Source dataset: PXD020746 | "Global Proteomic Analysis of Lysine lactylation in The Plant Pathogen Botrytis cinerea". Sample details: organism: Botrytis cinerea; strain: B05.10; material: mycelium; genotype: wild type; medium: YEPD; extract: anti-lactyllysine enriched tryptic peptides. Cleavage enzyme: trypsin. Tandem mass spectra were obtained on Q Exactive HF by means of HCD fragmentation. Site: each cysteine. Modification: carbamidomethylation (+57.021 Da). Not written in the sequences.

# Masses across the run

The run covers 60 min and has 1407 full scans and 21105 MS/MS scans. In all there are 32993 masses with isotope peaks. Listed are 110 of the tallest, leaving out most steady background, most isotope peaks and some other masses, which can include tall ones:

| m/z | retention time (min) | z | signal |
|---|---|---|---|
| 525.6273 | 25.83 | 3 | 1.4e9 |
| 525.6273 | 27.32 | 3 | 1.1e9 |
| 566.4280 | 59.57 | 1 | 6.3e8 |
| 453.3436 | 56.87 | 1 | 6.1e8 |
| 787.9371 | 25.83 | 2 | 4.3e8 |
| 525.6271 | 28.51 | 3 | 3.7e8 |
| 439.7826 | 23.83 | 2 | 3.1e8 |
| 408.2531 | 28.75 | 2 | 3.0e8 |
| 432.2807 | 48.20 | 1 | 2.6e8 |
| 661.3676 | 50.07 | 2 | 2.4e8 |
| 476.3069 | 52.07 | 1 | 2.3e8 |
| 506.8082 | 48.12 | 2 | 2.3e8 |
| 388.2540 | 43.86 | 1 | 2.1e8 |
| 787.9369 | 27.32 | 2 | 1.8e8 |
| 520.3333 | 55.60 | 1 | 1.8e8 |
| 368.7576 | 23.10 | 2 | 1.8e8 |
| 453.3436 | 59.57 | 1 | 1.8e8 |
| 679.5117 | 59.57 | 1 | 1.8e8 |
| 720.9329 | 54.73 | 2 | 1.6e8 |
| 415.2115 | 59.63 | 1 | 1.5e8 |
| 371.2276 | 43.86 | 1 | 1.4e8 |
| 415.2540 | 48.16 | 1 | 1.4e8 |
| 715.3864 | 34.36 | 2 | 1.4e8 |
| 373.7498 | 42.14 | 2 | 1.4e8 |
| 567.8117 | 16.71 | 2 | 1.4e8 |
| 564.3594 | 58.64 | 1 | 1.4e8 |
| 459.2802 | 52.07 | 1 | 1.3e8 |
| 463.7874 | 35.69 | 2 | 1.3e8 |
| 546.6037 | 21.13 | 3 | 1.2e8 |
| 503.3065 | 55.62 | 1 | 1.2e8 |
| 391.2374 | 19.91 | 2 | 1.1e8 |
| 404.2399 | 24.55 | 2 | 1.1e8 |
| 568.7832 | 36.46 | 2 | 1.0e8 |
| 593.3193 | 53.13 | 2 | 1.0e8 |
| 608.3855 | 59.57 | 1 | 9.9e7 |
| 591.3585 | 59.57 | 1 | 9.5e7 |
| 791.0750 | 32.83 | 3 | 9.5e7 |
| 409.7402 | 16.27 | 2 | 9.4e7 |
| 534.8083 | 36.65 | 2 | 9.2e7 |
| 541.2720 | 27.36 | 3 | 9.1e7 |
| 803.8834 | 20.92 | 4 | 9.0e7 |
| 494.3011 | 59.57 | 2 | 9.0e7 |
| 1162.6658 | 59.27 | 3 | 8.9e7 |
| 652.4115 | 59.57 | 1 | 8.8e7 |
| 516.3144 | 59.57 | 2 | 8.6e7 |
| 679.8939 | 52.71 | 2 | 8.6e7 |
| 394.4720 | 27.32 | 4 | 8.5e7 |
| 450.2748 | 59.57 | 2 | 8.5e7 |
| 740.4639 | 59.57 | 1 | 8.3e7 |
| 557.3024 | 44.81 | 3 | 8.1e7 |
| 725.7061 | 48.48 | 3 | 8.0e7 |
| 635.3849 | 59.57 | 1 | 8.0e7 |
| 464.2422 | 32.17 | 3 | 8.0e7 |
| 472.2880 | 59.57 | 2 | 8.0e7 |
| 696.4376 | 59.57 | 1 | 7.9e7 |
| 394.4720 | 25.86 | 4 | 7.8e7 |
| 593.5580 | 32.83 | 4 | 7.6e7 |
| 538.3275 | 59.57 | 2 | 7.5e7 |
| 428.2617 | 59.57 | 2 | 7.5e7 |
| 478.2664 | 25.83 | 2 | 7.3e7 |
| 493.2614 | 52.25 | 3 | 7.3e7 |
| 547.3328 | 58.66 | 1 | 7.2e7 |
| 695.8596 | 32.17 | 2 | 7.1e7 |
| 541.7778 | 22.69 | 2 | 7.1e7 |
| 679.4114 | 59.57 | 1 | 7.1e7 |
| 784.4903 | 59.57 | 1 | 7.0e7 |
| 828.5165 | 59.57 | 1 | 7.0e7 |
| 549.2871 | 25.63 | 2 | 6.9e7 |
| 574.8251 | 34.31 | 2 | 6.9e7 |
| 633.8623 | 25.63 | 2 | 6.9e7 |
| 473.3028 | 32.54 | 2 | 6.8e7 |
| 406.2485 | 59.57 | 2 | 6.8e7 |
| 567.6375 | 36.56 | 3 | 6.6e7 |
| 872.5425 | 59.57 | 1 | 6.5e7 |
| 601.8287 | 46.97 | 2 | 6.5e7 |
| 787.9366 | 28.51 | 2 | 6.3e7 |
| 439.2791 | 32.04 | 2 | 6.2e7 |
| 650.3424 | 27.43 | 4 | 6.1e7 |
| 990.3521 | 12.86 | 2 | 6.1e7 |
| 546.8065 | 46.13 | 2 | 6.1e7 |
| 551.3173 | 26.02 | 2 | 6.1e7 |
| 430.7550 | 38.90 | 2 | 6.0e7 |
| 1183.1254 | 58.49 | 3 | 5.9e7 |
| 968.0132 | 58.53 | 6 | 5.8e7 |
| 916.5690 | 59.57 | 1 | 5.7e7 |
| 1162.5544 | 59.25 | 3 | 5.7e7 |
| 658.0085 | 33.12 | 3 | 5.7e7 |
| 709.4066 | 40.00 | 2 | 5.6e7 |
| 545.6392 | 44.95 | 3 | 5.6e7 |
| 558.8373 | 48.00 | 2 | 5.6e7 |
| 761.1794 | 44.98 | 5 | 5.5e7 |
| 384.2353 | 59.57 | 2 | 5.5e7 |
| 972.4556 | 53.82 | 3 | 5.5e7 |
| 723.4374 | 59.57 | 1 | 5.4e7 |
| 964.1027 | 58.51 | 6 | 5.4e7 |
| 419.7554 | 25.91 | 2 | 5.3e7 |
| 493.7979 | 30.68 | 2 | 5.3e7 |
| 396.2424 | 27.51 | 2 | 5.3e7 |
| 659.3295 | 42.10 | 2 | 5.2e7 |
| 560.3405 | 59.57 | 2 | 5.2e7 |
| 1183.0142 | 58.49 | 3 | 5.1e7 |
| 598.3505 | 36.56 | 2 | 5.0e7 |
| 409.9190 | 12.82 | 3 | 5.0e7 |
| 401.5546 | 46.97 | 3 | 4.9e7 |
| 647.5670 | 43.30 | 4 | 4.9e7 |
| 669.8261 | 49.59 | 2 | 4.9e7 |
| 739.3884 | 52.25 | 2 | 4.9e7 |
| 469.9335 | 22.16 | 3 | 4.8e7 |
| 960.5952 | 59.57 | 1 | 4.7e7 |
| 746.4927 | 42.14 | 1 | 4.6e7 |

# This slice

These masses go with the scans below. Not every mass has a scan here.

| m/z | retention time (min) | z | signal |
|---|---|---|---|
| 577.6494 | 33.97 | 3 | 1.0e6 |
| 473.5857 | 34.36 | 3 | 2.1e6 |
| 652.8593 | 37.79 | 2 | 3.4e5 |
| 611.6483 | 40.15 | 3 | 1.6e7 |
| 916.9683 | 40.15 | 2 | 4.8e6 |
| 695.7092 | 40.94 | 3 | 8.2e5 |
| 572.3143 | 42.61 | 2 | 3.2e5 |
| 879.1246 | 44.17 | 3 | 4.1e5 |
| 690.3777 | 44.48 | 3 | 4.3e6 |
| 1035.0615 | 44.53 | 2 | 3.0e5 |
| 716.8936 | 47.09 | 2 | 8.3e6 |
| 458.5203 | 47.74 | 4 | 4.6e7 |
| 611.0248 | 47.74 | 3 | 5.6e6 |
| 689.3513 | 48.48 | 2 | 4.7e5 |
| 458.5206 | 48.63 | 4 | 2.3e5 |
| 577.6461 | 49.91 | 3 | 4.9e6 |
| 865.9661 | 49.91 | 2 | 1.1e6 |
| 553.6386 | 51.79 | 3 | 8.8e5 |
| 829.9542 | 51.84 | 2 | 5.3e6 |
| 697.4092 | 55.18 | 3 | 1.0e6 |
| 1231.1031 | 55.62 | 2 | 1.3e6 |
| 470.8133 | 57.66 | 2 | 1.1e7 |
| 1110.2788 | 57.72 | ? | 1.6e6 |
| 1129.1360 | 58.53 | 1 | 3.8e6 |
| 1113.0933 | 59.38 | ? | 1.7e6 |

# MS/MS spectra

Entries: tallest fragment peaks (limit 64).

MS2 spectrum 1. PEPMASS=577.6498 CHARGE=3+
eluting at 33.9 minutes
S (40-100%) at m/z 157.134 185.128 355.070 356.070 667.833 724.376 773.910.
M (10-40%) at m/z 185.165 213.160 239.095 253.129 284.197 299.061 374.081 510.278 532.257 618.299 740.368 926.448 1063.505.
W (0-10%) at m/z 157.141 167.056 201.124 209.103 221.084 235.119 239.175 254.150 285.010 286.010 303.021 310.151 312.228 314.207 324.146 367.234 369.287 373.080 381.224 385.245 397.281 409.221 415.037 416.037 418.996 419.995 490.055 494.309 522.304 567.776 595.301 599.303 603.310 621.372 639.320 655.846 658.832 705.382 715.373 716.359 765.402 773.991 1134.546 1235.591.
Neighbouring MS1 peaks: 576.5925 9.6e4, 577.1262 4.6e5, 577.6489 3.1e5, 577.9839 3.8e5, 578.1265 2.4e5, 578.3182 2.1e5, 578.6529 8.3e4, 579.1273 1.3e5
Peak identities: 253.13 is y2, 510.28 is y4, 639.32 is y5, 740.37 is y6, 926.45 is y7, 1063.51 is y8, 532.26 is y8^2, 1134.55 is y9, 567.78 is y9^2, 1235.59 is y10, 618.30 is y10^2, 667.83 is y11^2, 724.38 is y12^2, 773.91 is y13^2, 185.13 is b2, 284.20 is b3, 397.28 is b4, 235.12 is y2-H2O, 658.83 is y11-H2O^2, 715.37 is y12-H2O^2, 765.40 is y13-NH3^2, 157.13 is a2, 369.29 is a4, 185.17 is IV-CO internal, 201.12 is VT internal, 209.10 is AH internal, 213.16 is IV internal, 310.15 is TAH internal, 312.23 is VLV internal, 314.21 is LVT internal, 324.15 is HW internal, 385.25 is LVTA internal, 409.22 is VTAH internal
Hits:
1. AIVLVTAHWTETRPH (99%)

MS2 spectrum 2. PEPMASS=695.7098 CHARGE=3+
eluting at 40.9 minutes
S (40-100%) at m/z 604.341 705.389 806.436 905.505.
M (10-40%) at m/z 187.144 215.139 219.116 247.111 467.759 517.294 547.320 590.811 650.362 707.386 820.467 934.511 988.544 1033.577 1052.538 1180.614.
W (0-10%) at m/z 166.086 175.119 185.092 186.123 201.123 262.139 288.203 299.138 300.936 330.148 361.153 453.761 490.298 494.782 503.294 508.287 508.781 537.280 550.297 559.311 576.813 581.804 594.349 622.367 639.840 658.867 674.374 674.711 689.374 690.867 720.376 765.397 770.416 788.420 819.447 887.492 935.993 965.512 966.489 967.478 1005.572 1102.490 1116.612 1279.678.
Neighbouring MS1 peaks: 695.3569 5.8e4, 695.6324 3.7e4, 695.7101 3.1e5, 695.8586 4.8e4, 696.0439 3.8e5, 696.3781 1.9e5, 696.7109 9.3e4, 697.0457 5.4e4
Peak identities: 175.12 is y1, 288.20 is y2, 490.30 is y4, 547.32 is y5, 604.34 is y6, 705.39 is y7, 806.44 is y8, 905.51 is y9, 1052.54 is y10, 935.99 is y18^2, 215.14 is b2, 537.28 is b5, 650.36 is b6, 707.39 is b7, 820.47 is b8, 934.51 is b9, 467.76 is b9^2, 1033.58 is b10, 517.29 is b10^2, 1180.61 is b11, 590.81 is b11^2, 1279.68 is b12, 690.87 is b13^2, 186.12 is y3-H2O^2, 788.42 is y8-H2O, 887.49 is y9-H2O, 988.54 is y10-CH4SO, 689.37 is b7-H2O, 508.29 is b10-H2O^2, 508.78 is b10-NH3^2, 1116.61 is b11-CH4SO, 581.80 is b11-H2O^2, 187.14 is a2, 622.37 is a6, 674.37 is precursor-CH4SO^3, 201.12 is VT internal, 219.12 is VM(+15.99)-CO internal, 247.11 is VM(+15.99) internal, 361.15 is NVM(+15.99) internal, 674.71 is precursor-CH4SO^3 iso1
Hits:
1. TLGQHLGINVM(+15.99)VTTGGTTLR (99%)

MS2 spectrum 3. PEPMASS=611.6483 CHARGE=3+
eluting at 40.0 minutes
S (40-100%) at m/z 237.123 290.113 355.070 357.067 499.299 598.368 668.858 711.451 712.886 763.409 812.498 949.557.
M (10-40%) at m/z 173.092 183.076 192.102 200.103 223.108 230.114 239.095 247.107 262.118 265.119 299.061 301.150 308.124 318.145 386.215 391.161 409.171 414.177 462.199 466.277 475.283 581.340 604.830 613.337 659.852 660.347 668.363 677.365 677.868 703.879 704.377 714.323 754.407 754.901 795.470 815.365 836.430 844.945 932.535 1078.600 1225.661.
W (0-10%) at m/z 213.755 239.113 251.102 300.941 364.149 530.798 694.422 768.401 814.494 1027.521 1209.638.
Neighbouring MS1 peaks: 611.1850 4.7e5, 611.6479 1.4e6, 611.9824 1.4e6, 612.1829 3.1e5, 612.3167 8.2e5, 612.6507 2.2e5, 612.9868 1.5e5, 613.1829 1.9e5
Peak identities: 230.11 is y2, 386.22 is y3, 499.30 is y4, 598.37 is y5, 711.45 is y6, 812.50 is y7, 949.56 is y8, 475.28 is y8^2, 1078.60 is y9, 1225.66 is y10, 613.34 is y10^2, 677.37 is y11^2, 712.89 is y12^2, 763.41 is y13^2, 844.95 is y14^2, 308.12 is b3, 409.17 is b4, 581.34 is y5-NH3, 694.42 is y6-NH3, 795.47 is y7-NH3, 932.54 is y8-NH3, 466.28 is y8-H2O^2, 530.80 is y9-H2O^2, 604.83 is y10-NH3^2, 668.36 is y11-H2O^2, 668.86 is y11-NH3^2, 703.88 is y12-H2O^2, 704.38 is y12-NH3^2, 754.41 is y13-H2O^2, 754.90 is y13-NH3^2, 836.43 is y14-NH3^2, 290.11 is b3-H2O, 391.16 is b4-H2O, 462.20 is b5-H2O, 173.09 is TA internal, 200.10 is AQ internal, 223.11 is SY-CO internal, 237.12 is YT-CO internal, 239.11 is HT internal, 247.11 is YT-H2O internal, 251.10 is SY internal, 265.12 is YT internal, 301.15 is TAQ internal, 414.18 is FEH internal, 677.87 is y11^2 iso1
Hits:
1. GSYTAQFEHTIVLRPN (99%)

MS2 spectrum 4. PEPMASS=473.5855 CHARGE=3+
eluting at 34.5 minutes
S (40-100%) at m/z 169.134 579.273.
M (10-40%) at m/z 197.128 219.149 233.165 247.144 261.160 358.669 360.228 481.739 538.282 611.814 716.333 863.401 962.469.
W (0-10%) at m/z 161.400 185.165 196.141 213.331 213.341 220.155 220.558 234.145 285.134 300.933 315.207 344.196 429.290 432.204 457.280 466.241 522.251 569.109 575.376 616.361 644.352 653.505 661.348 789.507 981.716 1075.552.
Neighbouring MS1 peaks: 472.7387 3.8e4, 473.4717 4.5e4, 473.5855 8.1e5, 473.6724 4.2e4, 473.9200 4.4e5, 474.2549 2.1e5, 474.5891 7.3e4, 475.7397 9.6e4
Peak identities: 234.15 is y2, 522.25 is y6, 579.27 is y7, 716.33 is y8, 358.67 is y8^2, 863.40 is y9, 432.20 is y9^2, 962.47 is y10, 481.74 is y10^2, 1075.55 is y11, 538.28 is y11^2, 611.81 is y12^2, 661.35 is y13^2, 197.13 is b2, 344.20 is b3, 457.28 is b4, 169.13 is a2, 219.15 is VF-CO internal, 233.17 is FL-CO internal, 247.14 is VF internal, 261.16 is FL internal, 285.13 is FH internal, 360.23 is VFL internal
Hits:
1. PVFLVFHGGSGSSK (99%)

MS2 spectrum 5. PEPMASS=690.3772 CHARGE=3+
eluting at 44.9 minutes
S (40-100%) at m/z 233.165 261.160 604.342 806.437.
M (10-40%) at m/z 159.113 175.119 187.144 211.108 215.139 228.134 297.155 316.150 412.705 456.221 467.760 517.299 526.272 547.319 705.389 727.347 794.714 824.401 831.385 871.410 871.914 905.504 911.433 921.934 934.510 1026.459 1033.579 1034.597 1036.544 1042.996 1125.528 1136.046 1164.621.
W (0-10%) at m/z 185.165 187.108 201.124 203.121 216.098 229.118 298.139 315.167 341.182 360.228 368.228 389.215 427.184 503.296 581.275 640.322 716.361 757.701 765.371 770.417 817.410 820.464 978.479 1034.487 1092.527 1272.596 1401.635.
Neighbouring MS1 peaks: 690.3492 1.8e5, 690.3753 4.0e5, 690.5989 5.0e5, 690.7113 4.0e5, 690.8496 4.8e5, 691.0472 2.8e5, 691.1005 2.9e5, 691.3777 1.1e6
Relative to scan 2, the neutral mass is about 16.00 Da lighter. The peaks in common include that scan's b9^2, b10, y1, y5, y6, y7, y8 and y9. Moved by the same mass: scan 2's b11 to 1164.62, y10 to 1036.54.
Peak identities: 175.12 is y1, 547.32 is y5, 604.34 is y6, 705.39 is y7, 806.44 is y8, 905.50 is y9, 1036.54 is y10, 215.14 is b2, 820.46 is b8, 934.51 is b9, 467.76 is b9^2, 1033.58 is b10, 1164.62 is b11, 187.14 is a2, 216.10 is TGG internal
Hits:
1. TLGQHLGINVMVTTGGTTLR (99%)
Probable second peptide in the scan: FLVQSVEITPDKEFVDSPSNHVDR (4+), giving 261.16 is b2, 360.23 is b3, 389.22 is y3, 526.27 is y4, 727.35 is y6, 824.40 is y7, 911.43 is y8, 1026.46 is y9, 1125.53 is y10, 1272.60 is y11, 1401.64 is y12

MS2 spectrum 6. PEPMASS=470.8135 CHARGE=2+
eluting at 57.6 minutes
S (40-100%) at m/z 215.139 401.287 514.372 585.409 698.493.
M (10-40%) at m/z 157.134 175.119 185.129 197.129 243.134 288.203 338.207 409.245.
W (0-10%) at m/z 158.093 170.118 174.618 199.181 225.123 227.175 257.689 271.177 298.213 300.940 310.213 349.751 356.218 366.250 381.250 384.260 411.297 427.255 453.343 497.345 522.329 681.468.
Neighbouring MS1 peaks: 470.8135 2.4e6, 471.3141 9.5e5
Peak identities: 175.12 is y1, 288.20 is y2, 401.29 is y3, 514.37 is y4, 257.69 is y4^2, 585.41 is y5, 698.49 is y6, 349.75 is y6^2, 243.13 is b2, 356.22 is b3, 427.26 is b4, 158.09 is y1-NH3, 271.18 is y2-NH3, 384.26 is y3-NH3, 497.35 is y4-NH3, 681.47 is y6-NH3, 225.12 is b2-H2O, 338.21 is b3-H2O, 409.25 is b4-H2O, 522.33 is b5-H2O, 215.14 is a2, 157.13 is LA-CO internal, 185.13 is LA internal, 199.18 is IL-CO internal, 227.18 is IL internal, 298.21 is ILA internal, 411.30 is ILAI internal
Hits:
1. EILAILLR (99%)

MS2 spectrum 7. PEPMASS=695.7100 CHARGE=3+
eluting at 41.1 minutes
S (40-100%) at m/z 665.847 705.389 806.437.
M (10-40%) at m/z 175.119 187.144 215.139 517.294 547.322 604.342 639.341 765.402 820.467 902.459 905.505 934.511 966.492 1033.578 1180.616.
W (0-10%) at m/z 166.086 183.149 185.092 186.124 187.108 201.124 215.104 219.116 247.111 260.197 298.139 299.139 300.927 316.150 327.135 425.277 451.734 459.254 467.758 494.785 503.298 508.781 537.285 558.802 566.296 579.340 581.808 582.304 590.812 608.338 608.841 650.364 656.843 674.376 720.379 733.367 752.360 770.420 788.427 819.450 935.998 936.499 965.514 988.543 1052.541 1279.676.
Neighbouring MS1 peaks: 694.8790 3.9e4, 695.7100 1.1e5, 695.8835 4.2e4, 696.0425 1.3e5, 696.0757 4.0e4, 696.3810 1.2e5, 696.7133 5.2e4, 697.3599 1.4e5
Same precursor as scan 2 and at about the same time. The peaks in common include that scan's y1, y5, y6, y7, y8, y9, y10 and y18^2.
Peak identities: 175.12 is y1, 547.32 is y5, 604.34 is y6, 705.39 is y7, 806.44 is y8, 905.51 is y9, 1052.54 is y10, 936.00 is y18^2, 215.14 is b2, 650.36 is b6, 820.47 is b8, 934.51 is b9, 467.76 is b9^2, 1033.58 is b10, 517.29 is b10^2, 1180.62 is b11, 590.81 is b11^2, 1279.68 is b12, 186.12 is y3-H2O^2, 788.43 is y8-H2O, 988.54 is y10-CH4SO, 508.78 is b10-NH3^2, 581.81 is b11-H2O^2, 187.14 is a2, 674.38 is precursor-CH4SO^3, 201.12 is VT internal, 219.12 is VM(+15.99)-CO internal, 247.11 is VM(+15.99) internal, 936.50 is y18^2 iso1
Hits:
1. TLGQHLGINVM(+15.99)VTTGGTTLR (99%)

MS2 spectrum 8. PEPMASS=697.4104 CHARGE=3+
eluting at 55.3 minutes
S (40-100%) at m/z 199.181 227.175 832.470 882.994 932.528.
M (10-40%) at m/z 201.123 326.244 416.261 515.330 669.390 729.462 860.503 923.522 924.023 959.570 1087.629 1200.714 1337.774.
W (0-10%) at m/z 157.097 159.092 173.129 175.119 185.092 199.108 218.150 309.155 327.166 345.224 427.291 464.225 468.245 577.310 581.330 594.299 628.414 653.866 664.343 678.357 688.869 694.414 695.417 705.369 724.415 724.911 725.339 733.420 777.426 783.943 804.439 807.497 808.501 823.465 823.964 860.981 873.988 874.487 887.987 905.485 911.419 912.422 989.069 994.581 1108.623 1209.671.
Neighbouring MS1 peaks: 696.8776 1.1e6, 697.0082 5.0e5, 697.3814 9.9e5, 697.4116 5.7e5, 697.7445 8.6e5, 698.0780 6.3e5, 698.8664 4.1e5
Peak identities: 175.12 is y1, 345.22 is y3, 416.26 is y4, 515.33 is y5, 628.41 is y6, 729.46 is y7, 860.50 is y8, 959.57 is y9, 1087.63 is y10, 1200.71 is y11, 1337.77 is y12, 669.39 is y12^2, 733.42 is y13^2, 783.94 is y14^2, 832.47 is y15^2, 882.99 is y16^2, 932.53 is y17^2, 989.07 is y18^2, 227.18 is b2, 326.24 is b3, 427.29 is b4, 724.42 is y13-H2O^2, 724.91 is y13-NH3^2, 823.47 is y15-H2O^2, 823.96 is y15-NH3^2, 873.99 is y16-H2O^2, 874.49 is y16-NH3^2, 923.52 is y17-H2O^2, 924.02 is y17-NH3^2, 199.18 is a2, 173.13 is VT-CO internal, 199.11 is TP internal, 201.12 is VT internal, 309.16 is PTQ-H2O internal, 327.17 is PTQ internal, 464.23 is PTQH internal, 577.31 is PTQHI internal, 705.37 is PTQHIQ internal
Hits:
1. LIVTPTQHIQVMTLVAGIR (99%)
Probable second peptide in the scan: SPTNWLLISYAK (2+), giving 185.09 is b2, 218.15 is y2, 468.25 is y4, 581.33 is y5, 694.41 is y6, 807.50 is y7

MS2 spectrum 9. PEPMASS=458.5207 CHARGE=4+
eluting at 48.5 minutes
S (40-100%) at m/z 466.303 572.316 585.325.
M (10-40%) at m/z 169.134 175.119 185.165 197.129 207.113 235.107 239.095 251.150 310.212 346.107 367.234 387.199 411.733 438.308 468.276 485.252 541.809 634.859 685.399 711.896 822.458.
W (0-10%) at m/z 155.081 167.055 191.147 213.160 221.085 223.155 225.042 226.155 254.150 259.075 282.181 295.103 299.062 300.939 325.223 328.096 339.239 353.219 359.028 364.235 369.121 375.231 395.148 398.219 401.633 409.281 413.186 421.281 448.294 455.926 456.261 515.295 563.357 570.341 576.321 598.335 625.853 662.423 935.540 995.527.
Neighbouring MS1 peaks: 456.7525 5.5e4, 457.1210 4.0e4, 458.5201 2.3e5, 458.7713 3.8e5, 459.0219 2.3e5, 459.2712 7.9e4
Peak identities: 175.12 is y1, 387.20 is y3, 515.30 is y4, 572.32 is y5, 685.40 is y6, 822.46 is y7, 411.73 is y7^2, 935.54 is y8, 468.28 is y8^2, 541.81 is y9^2, 585.33 is y10^2, 634.86 is y11^2, 455.93 is y12^3, 711.90 is y13^2, 197.13 is b2, 310.21 is b3, 409.28 is b4, 466.30 is b5, 563.36 is b6, 662.42 is b7, 576.32 is y10-H2O^2, 625.85 is y11-H2O^2, 448.29 is b5-H2O, 169.13 is a2, 438.31 is a5, 155.08 is GP internal, 185.17 is VL-CO internal, 207.11 is SF-CO internal, 213.16 is VL internal, 223.16 is LH-CO internal, 226.16 is KP internal, 235.11 is SF internal, 251.15 is LH internal, 254.15 is VGP internal, 353.22 is VGPV internal, 364.24 is LHL internal, 367.23 is LVGP internal, 398.22 is FLH internal, 485.25 is SFLH internal, 456.26 is y12^3 iso1
Hits:
1. PVLVGPVSFLHLGKPDR (99%)

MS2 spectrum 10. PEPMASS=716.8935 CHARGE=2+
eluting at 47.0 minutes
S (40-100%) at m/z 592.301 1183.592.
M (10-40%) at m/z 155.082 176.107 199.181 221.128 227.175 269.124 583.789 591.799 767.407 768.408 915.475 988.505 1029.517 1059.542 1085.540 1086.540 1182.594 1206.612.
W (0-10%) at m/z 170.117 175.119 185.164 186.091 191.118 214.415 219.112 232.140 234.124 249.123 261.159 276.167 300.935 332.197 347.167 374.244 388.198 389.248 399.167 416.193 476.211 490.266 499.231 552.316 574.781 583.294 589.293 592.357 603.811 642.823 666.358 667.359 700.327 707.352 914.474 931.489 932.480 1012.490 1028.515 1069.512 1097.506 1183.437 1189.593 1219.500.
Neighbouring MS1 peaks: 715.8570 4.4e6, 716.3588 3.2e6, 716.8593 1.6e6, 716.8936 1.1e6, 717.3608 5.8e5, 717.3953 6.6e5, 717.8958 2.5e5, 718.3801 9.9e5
Peak identities: 175.12 is y1, 232.14 is y2, 347.17 is y3, 476.21 is y4, 589.29 is y5, 931.49 is y7, 988.51 is y8, 1059.54 is y9, 1206.61 is y10, 603.81 is y10^2, 227.18 is b2, 374.24 is b3, 700.33 is y6-NH3, 1189.59 is y10-NH3, 199.18 is a2, 332.20 is IFA internal, 490.27 is FAGK(+86.04) internal
Hits:
1. LIFAGK(+86.04)QLEDGR (90%)

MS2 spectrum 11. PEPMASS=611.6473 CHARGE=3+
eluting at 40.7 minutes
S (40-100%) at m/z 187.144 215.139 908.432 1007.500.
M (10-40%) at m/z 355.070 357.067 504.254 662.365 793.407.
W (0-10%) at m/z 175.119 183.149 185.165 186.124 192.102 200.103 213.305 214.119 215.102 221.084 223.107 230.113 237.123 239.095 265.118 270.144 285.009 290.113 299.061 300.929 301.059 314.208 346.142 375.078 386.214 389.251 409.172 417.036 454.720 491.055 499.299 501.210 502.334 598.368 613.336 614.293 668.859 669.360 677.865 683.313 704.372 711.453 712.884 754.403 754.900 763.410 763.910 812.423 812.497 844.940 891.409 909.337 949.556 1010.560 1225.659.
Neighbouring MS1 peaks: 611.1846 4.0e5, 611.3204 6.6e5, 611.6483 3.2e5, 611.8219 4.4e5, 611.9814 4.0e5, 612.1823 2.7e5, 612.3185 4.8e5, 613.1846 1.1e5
The same precursor as scan 3. The peaks in common include that scan's y6, y7, y8, y10, y10^2, y12^2, y13^2 and y14^2.
Peak identities: 230.11 is y2, 386.21 is y3, 499.30 is y4, 598.37 is y5, 711.45 is y6, 812.50 is y7, 949.56 is y8, 1225.66 is y10, 613.34 is y10^2, 712.88 is y12^2, 763.41 is y13^2, 844.94 is y14^2, 409.17 is b4, 668.86 is y11-NH3^2, 704.37 is y12-NH3^2, 754.40 is y13-H2O^2, 754.90 is y13-NH3^2, 290.11 is b3-H2O, 793.41 is b14-H2O^2, 669.36 is y11-NH3^2 iso1, 763.91 is y13^2 iso1
Hits:
1. GSYTAQFEHTIVLRPN (99%)

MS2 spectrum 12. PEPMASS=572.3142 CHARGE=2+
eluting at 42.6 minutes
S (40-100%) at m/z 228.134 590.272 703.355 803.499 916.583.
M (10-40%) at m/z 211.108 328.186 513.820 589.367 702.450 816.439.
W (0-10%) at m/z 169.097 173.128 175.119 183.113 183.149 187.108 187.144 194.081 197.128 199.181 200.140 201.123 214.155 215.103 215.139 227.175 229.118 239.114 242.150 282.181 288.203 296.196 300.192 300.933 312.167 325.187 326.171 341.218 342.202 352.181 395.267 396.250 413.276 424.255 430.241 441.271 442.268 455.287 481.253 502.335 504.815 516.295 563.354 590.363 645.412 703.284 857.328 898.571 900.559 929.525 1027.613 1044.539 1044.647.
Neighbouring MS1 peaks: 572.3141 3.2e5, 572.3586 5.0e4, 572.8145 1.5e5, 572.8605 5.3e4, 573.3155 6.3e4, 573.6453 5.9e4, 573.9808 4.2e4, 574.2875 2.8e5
Peak identities: 175.12 is y1, 430.24 is y4, 590.27 is y5, 703.36 is y6, 352.18 is y6^2, 816.44 is y7, 929.53 is y8, 215.10 is b2, 328.19 is b3, 441.27 is b4, 312.17 is y3-NH3, 187.11 is a2, 300.19 is a3, 413.28 is a4, 342.20 is DIL internal, 455.29 is DILI internal
Hits:
1. VDILICTPGR (98%)

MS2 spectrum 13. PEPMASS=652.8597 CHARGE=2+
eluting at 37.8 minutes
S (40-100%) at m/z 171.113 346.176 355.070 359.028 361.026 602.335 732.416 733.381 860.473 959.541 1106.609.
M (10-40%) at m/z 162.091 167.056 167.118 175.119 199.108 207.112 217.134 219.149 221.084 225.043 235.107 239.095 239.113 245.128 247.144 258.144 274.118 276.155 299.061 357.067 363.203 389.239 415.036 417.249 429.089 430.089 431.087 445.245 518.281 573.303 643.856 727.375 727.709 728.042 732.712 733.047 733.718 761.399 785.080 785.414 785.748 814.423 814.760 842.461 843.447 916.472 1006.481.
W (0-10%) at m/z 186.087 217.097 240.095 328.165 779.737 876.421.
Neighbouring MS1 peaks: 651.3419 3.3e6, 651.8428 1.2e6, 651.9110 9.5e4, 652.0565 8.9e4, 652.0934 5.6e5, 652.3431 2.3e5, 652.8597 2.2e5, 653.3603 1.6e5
Peak identities: 276.16 is y2, 389.24 is y3, 518.28 is y4, 732.42 is y5, 860.47 is y6, 959.54 is y7, 1106.61 is y8, 602.34 is y9^2, 199.11 is b2, 346.18 is b3, 445.25 is b4, 573.30 is b5, 916.47 is b7, 258.14 is y2-H2O, 842.46 is y6-H2O, 843.45 is y6-NH3, 328.17 is b3-H2O, 171.11 is a2, 417.25 is a4, 643.86 is precursor-H2O^2, 217.13 is PF-CO internal, 219.15 is FV-CO internal, 245.13 is PF internal, 247.14 is FV internal
Hits:
1. TPFVQK(+86.04)ELEK (90%)

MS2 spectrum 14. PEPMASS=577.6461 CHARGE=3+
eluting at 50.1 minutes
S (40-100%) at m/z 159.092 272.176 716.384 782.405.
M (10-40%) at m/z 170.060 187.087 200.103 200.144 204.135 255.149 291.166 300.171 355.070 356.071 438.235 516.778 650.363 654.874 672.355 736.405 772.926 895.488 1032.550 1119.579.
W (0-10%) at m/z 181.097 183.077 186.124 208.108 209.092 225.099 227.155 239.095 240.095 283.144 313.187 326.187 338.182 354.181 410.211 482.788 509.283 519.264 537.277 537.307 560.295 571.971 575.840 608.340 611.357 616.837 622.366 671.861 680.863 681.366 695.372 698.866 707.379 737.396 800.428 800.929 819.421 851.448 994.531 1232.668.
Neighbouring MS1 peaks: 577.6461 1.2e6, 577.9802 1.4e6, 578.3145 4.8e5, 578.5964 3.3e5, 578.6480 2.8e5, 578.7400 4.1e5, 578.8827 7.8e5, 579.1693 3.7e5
Peak identities: 204.14 is y2, 291.17 is y3, 438.24 is y4, 537.31 is y5, 608.34 is y6, 695.37 is y7, 782.41 is y8, 895.49 is y9, 1032.55 is y10, 516.78 is y10^2, 1119.58 is y11, 560.30 is y11^2, 1232.67 is y12, 616.84 is y12^2, 680.86 is y13^2, 716.38 is y14^2, 772.93 is y15^2, 300.17 is b2, 186.12 is y2-H2O, 671.86 is y13-H2O^2, 672.36 is y13-NH3^2, 707.38 is y14-H2O^2, 681.37 is b6-H2O, 819.42 is b7-NH3, 410.21 is b7-NH3^2, 272.18 is a2, 571.97 is precursor-NH3^3, 200.10 is AQ internal, 225.10 is SH internal, 313.19 is IAQ internal, 338.18 is LSH internal, 159.09 is imm. W
Hits:
1. WIAQLSHISSAVFSGK (99%)

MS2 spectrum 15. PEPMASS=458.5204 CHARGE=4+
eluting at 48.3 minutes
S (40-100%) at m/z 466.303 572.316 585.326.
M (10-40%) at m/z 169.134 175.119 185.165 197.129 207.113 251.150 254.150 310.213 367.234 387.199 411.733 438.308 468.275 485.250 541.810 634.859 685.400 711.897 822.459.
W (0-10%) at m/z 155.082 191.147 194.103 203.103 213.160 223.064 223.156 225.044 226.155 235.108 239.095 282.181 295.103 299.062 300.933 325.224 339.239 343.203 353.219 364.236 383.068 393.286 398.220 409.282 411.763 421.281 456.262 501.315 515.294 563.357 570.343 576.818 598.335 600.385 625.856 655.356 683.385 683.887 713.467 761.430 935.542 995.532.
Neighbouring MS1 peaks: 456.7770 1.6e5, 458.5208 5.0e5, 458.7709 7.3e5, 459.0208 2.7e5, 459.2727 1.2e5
Same precursor as scan 9 and at about the same time. Recurring here: that scan's y7, y7^2, y8, y8^2, y9^2, y10^2, y11^2 and y13^2.
Peak identities: 175.12 is y1, 387.20 is y3, 194.10 is y3^2, 515.29 is y4, 572.32 is y5, 685.40 is y6, 343.20 is y6^2, 822.46 is y7, 411.73 is y7^2, 935.54 is y8, 468.28 is y8^2, 541.81 is y9^2, 585.33 is y10^2, 634.86 is y11^2, 683.39 is y12^2, 711.90 is y13^2, 761.43 is y14^2, 197.13 is b2, 310.21 is b3, 409.28 is b4, 466.30 is b5, 563.36 is b6, 576.82 is y10-NH3^2, 625.86 is y11-H2O^2, 169.13 is a2, 438.31 is a5, 155.08 is GP internal, 185.17 is VL-CO internal, 207.11 is SF-CO internal, 213.16 is VL internal, 223.16 is LH-CO internal, 226.16 is KP internal, 235.11 is SF internal, 251.15 is LH internal, 254.15 is VGP internal, 353.22 is VGPV internal, 364.24 is LHL internal, 367.23 is LVGP internal, 398.22 is FLH internal, 485.25 is SFLH internal, 683.89 is y12^2 iso1
Hits:
1. PVLVGPVSFLHLGKPDR (99%)

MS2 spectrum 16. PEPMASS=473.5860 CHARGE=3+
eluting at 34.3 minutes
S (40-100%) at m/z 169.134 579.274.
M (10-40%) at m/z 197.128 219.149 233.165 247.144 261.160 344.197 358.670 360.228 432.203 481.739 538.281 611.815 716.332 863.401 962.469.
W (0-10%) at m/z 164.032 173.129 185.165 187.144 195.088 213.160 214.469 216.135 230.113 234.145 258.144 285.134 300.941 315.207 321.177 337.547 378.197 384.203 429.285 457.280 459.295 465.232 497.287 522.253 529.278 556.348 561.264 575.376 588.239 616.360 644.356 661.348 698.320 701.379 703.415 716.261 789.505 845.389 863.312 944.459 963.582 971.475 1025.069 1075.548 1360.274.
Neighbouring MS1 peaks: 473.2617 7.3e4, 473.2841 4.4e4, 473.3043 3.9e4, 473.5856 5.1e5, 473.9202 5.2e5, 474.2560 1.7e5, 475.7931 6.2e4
Same precursor as scan 4 and at about the same time. The peaks in common include scan 4's y9, y9^2, y10, y10^2, y11, y11^2, y12^2 and y13^2.
Peak identities: 234.15 is y2, 321.18 is y3, 378.20 is y4, 465.23 is y5, 522.25 is y6, 579.27 is y7, 716.33 is y8, 358.67 is y8^2, 863.40 is y9, 432.20 is y9^2, 962.47 is y10, 481.74 is y10^2, 1075.55 is y11, 538.28 is y11^2, 611.82 is y12^2, 661.35 is y13^2, 197.13 is b2, 344.20 is b3, 457.28 is b4, 556.35 is b5, 703.42 is b6, 216.14 is y2-H2O, 561.26 is y7-H2O, 698.32 is y8-H2O, 845.39 is y9-H2O, 944.46 is y10-H2O, 529.28 is y11-H2O^2, 169.13 is a2, 429.29 is a4, 185.17 is LV-CO internal, 195.09 is HG internal, 213.16 is LV internal, 219.15 is VF-CO internal, 233.17 is FL-CO internal, 247.14 is VF internal, 261.16 is FL internal, 285.13 is FH internal, 360.23 is VFL internal, 384.20 is VFH internal, 459.30 is VFLV internal, 497.29 is LVFH internal
Hits:
1. PVFLVFHGGSGSSK (99%)

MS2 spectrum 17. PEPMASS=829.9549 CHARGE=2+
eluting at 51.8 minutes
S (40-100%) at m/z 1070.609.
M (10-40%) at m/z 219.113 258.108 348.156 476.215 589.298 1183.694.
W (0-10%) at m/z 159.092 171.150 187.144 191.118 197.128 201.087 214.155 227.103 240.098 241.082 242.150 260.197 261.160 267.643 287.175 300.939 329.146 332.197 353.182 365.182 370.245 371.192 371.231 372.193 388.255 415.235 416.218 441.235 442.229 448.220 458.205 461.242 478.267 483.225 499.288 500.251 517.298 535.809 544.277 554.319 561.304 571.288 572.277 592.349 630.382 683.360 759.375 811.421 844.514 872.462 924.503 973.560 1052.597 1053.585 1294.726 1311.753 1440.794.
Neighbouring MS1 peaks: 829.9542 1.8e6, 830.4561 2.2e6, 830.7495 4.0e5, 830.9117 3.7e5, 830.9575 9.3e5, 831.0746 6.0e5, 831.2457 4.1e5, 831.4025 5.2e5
Peak identities: 260.20 is y2, 388.26 is y3, 517.30 is y4, 630.38 is y5, 844.51 is y6, 973.56 is y7, 1070.61 is y8, 535.81 is y8^2, 1183.69 is y9, 592.35 is y9^2, 1311.75 is y10, 1440.79 is y11, 219.11 is b2, 348.16 is b3, 476.22 is b4, 589.30 is b5, 370.25 is y3-H2O, 371.23 is y3-NH3, 499.29 is y4-H2O, 1052.60 is y8-H2O, 1053.59 is y8-NH3, 1294.73 is y10-NH3, 458.21 is b4-H2O, 571.29 is b5-H2O, 572.28 is b5-NH3, 191.12 is a2, 448.22 is a4, 561.30 is a5, 201.09 is AE internal, 214.16 is QL-CO internal, 227.10 is PE internal, 240.10 is EQ-H2O internal, 242.15 is QL internal, 258.11 is EQ internal, 329.15 is AEQ internal, 353.18 is EQL-H2O internal, 371.19 is EQL internal, 441.24 is PEK(+86.04) internal, 442.23 is AEQL internal, 554.32 is LPEK(+86.04) internal, 683.36 is PEK(+86.04)IE internal, 811.42 is PEK(+86.04)IEQ internal
Hits:
1. FAEQLPEK(+86.04)IEQIK (90%)

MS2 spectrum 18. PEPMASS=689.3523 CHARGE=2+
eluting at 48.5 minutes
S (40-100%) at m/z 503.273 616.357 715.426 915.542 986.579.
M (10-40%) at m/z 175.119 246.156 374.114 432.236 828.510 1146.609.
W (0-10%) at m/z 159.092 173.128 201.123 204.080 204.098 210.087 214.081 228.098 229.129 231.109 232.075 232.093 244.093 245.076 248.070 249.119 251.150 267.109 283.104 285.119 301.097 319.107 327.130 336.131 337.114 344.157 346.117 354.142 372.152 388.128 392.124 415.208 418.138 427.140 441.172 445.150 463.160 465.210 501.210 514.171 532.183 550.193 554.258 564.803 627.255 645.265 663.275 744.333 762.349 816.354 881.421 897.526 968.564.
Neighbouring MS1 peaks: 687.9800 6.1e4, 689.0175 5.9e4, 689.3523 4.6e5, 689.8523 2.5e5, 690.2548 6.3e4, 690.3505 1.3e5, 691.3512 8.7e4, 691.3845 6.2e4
Peak identities: 175.12 is y1, 246.16 is y2, 432.24 is y3, 503.27 is y4, 616.36 is y5, 715.43 is y6, 828.51 is y7, 915.54 is y8, 986.58 is y9, 1146.61 is y10, 232.09 is b3, 392.12 is b4, 463.16 is b5, 550.19 is b6, 663.28 is b7, 762.35 is b8, 229.13 is y2-NH3, 415.21 is y3-NH3, 897.53 is y8-H2O, 968.56 is y9-H2O, 564.80 is y10-H2O^2, 214.08 is b3-H2O, 374.11 is b4-H2O, 445.15 is b5-H2O, 532.18 is b6-H2O, 645.27 is b7-H2O, 744.33 is b8-H2O, 204.10 is a3, 173.13 is SL-CO internal, 201.12 is SL internal, 204.08 is CA-CO internal, 232.08 is CA internal, 248.07 is SC internal, 301.10 is SCA-H2O internal, 319.11 is SCA internal, 159.09 is imm. W
Hits:
1. SGSCASLVIAWAR (99%)

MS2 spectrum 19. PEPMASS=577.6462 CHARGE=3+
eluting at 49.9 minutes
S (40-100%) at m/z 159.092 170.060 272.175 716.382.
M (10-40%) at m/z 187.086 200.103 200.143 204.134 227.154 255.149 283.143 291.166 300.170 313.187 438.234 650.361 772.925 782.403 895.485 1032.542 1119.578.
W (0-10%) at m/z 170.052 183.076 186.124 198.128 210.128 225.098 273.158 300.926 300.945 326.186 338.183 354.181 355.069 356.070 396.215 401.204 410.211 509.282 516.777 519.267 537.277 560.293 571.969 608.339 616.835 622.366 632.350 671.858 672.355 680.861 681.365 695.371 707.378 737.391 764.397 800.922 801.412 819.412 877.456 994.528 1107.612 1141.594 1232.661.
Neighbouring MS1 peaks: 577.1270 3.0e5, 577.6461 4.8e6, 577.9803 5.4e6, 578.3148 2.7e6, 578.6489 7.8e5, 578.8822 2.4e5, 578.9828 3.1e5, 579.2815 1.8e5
Same precursor as scan 14 and at about the same time. The peaks in common include scan 14's y10^2, y11, y11^2, y12, y12^2, y13^2, y14^2 and y15^2.
Peak identities: 204.13 is y2, 291.17 is y3, 438.23 is y4, 608.34 is y6, 695.37 is y7, 782.40 is y8, 895.49 is y9, 1032.54 is y10, 516.78 is y10^2, 1119.58 is y11, 560.29 is y11^2, 1232.66 is y12, 616.84 is y12^2, 680.86 is y13^2, 716.38 is y14^2, 772.93 is y15^2, 300.17 is b2, 764.40 is b14^2, 186.12 is y2-H2O, 273.16 is y3-H2O, 671.86 is y13-H2O^2, 672.36 is y13-NH3^2, 707.38 is y14-H2O^2, 681.37 is b6-H2O, 819.41 is b7-NH3, 410.21 is b7-NH3^2, 272.18 is a2, 571.97 is precursor-NH3^3, 200.10 is AQ internal, 225.10 is SH internal, 313.19 is IAQ internal, 338.18 is LSH internal, 159.09 is imm. W
Hits:
1. WIAQLSHISSAVFSGK (99%)

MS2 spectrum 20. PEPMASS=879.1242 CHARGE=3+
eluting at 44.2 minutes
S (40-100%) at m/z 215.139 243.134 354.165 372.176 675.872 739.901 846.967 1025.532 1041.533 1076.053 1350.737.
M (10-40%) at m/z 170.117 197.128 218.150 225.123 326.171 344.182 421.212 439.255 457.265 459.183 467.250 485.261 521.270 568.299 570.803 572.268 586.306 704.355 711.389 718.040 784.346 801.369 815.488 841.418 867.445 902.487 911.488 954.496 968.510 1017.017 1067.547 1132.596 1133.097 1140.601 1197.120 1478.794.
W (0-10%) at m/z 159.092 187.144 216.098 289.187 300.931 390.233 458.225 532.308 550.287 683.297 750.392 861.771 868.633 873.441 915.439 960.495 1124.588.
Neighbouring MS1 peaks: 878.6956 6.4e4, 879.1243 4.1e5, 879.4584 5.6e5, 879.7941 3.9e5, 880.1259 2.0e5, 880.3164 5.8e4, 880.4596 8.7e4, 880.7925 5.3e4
Peak identities: 218.15 is y2, 289.19 is y3, 390.23 is y4, 532.31 is y6, 704.36 is y8, 841.42 is y9, 421.21 is y9^2, 954.50 is y10, 1041.53 is y11, 521.27 is y11^2, 1140.60 is y12, 570.80 is y12^2, 1350.74 is y14, 675.87 is y14^2, 711.39 is y15^2, 1478.79 is y16, 739.90 is y16^2, 846.97 is y17^2, 911.49 is y18^2, 968.51 is y19^2, 1025.53 is y20^2, 1076.05 is y21^2, 1132.60 is y22^2, 1197.12 is y23^2, 243.13 is b2, 372.18 is b3, 485.26 is b4, 586.31 is b5, 902.49 is y18-H2O^2, 1017.02 is y20-NH3^2, 1067.55 is y21-NH3^2, 225.12 is b2-H2O, 354.17 is b3-H2O, 467.25 is b4-H2O, 568.30 is b5-H2O, 215.14 is a2, 344.18 is a3, 457.27 is a4, 873.44 is precursor-NH3^3, 216.10 is TN internal, 458.23 is NEK(+86.04) internal, 459.18 is TNNE internal, 572.27 is NNEK(+86.04) internal, 1133.10 is y22^2 iso1
Hits:
1. EIEITNNEK(+86.04)GAPIVSLHGDAATAAK (90%)

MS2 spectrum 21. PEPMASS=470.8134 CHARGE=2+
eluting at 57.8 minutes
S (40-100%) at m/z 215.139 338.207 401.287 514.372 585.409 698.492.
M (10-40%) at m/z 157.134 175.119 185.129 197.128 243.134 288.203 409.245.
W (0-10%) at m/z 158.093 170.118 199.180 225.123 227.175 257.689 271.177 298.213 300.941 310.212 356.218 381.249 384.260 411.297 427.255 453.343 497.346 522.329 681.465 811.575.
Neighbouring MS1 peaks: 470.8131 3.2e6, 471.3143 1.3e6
The same precursor as scan 6 and at about the same time. The peaks in common include that scan's b4, y1, y2, y3, y4, y4^2, y5 and y6.
Peak identities: 175.12 is y1, 288.20 is y2, 401.29 is y3, 514.37 is y4, 257.69 is y4^2, 585.41 is y5, 698.49 is y6, 811.58 is y7, 243.13 is b2, 356.22 is b3, 427.26 is b4, 158.09 is y1-NH3, 271.18 is y2-NH3, 384.26 is y3-NH3, 497.35 is y4-NH3, 681.47 is y6-NH3, 225.12 is b2-H2O, 338.21 is b3-H2O, 409.25 is b4-H2O, 522.33 is b5-H2O, 215.14 is a2, 157.13 is LA-CO internal, 185.13 is LA internal, 199.18 is IL-CO internal, 227.18 is IL internal, 298.21 is ILA internal, 411.30 is ILAI internal
Hits:
1. EILAILLR (99%)

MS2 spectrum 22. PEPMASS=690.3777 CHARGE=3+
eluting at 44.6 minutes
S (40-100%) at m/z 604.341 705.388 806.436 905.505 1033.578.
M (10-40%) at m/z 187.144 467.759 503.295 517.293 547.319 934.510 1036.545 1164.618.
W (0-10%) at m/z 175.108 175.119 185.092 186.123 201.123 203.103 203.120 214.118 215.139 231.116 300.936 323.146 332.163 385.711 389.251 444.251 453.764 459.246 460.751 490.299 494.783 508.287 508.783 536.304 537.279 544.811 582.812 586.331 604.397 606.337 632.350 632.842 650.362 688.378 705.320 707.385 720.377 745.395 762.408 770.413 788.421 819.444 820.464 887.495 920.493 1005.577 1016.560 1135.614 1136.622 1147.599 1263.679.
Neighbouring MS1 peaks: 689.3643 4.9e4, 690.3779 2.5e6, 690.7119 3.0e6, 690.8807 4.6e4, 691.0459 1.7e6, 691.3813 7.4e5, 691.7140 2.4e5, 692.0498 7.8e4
Same precursor as scan 5 and at about the same time. The peaks in common include scan 5's b11, y1, y5, y6, y7, y8, y9 and y10.
Peak identities: 175.12 is y1, 389.25 is y3, 490.30 is y4, 547.32 is y5, 604.34 is y6, 705.39 is y7, 806.44 is y8, 905.51 is y9, 1036.55 is y10, 1135.61 is y11, 215.14 is b2, 537.28 is b5, 650.36 is b6, 707.39 is b7, 820.46 is b8, 934.51 is b9, 467.76 is b9^2, 1033.58 is b10, 517.29 is b10^2, 1164.62 is b11, 582.81 is b11^2, 1263.68 is b12, 632.35 is b12^2, 186.12 is y3-H2O^2, 586.33 is y6-H2O, 788.42 is y8-H2O, 887.50 is y9-H2O, 444.25 is y9-H2O^2, 459.25 is b9-NH3^2, 1016.56 is b10-NH3, 508.29 is b10-H2O^2, 508.78 is b10-NH3^2, 1147.60 is b11-NH3, 187.14 is a2, 1005.58 is a10, 1136.62 is a11, 175.11 is TT-CO internal, 185.09 is TT-H2O internal, 201.12 is VT internal, 203.10 is TT internal, 203.12 is VM-CO internal, 214.12 is NV internal, 231.12 is VM internal, 323.15 is GQH internal, 332.16 is MVT internal
Hits:
1. TLGQHLGINVMVTTGGTTLR (99%)

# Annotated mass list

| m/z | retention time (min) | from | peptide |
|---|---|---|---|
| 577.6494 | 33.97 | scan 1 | AIVLVTAHWTETRPH |
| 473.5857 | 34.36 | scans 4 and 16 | PVFLVFHGGSGSSK |
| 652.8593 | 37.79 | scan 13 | TPFVQK(+86.04)ELEK |
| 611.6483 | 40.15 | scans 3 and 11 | GSYTAQFEHTIVLRPN |
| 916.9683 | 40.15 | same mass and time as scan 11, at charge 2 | GSYTAQFEHTIVLRPN |
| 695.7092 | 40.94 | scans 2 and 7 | TLGQHLGINVM(+15.99)VTTGGTTLR |
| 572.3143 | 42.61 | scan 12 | VDILICTPGR |
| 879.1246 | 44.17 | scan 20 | EIEITNNEK(+86.04)GAPIVSLHGDAATAAK |
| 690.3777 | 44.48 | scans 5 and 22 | TLGQHLGINVMVTTGGTTLR |
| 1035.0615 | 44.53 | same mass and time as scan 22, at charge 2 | TLGQHLGINVMVTTGGTTLR |
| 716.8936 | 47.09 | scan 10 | LIFAGK(+86.04)QLEDGR |
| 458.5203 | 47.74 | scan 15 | PVLVGPVSFLHLGKPDR |
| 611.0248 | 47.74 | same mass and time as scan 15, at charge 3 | PVLVGPVSFLHLGKPDR |
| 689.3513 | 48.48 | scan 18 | SGSCASLVIAWAR |
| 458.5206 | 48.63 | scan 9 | PVLVGPVSFLHLGKPDR |
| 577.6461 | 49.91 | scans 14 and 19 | WIAQLSHISSAVFSGK |
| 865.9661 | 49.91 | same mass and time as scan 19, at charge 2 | WIAQLSHISSAVFSGK |
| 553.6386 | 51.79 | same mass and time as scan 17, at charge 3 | FAEQLPEK(+86.04)IEQIK |
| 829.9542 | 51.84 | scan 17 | FAEQLPEK(+86.04)IEQIK |
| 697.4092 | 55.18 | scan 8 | LIVTPTQHIQVMTLVAGIR |
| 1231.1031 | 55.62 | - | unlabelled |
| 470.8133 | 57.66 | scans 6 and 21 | EILAILLR |
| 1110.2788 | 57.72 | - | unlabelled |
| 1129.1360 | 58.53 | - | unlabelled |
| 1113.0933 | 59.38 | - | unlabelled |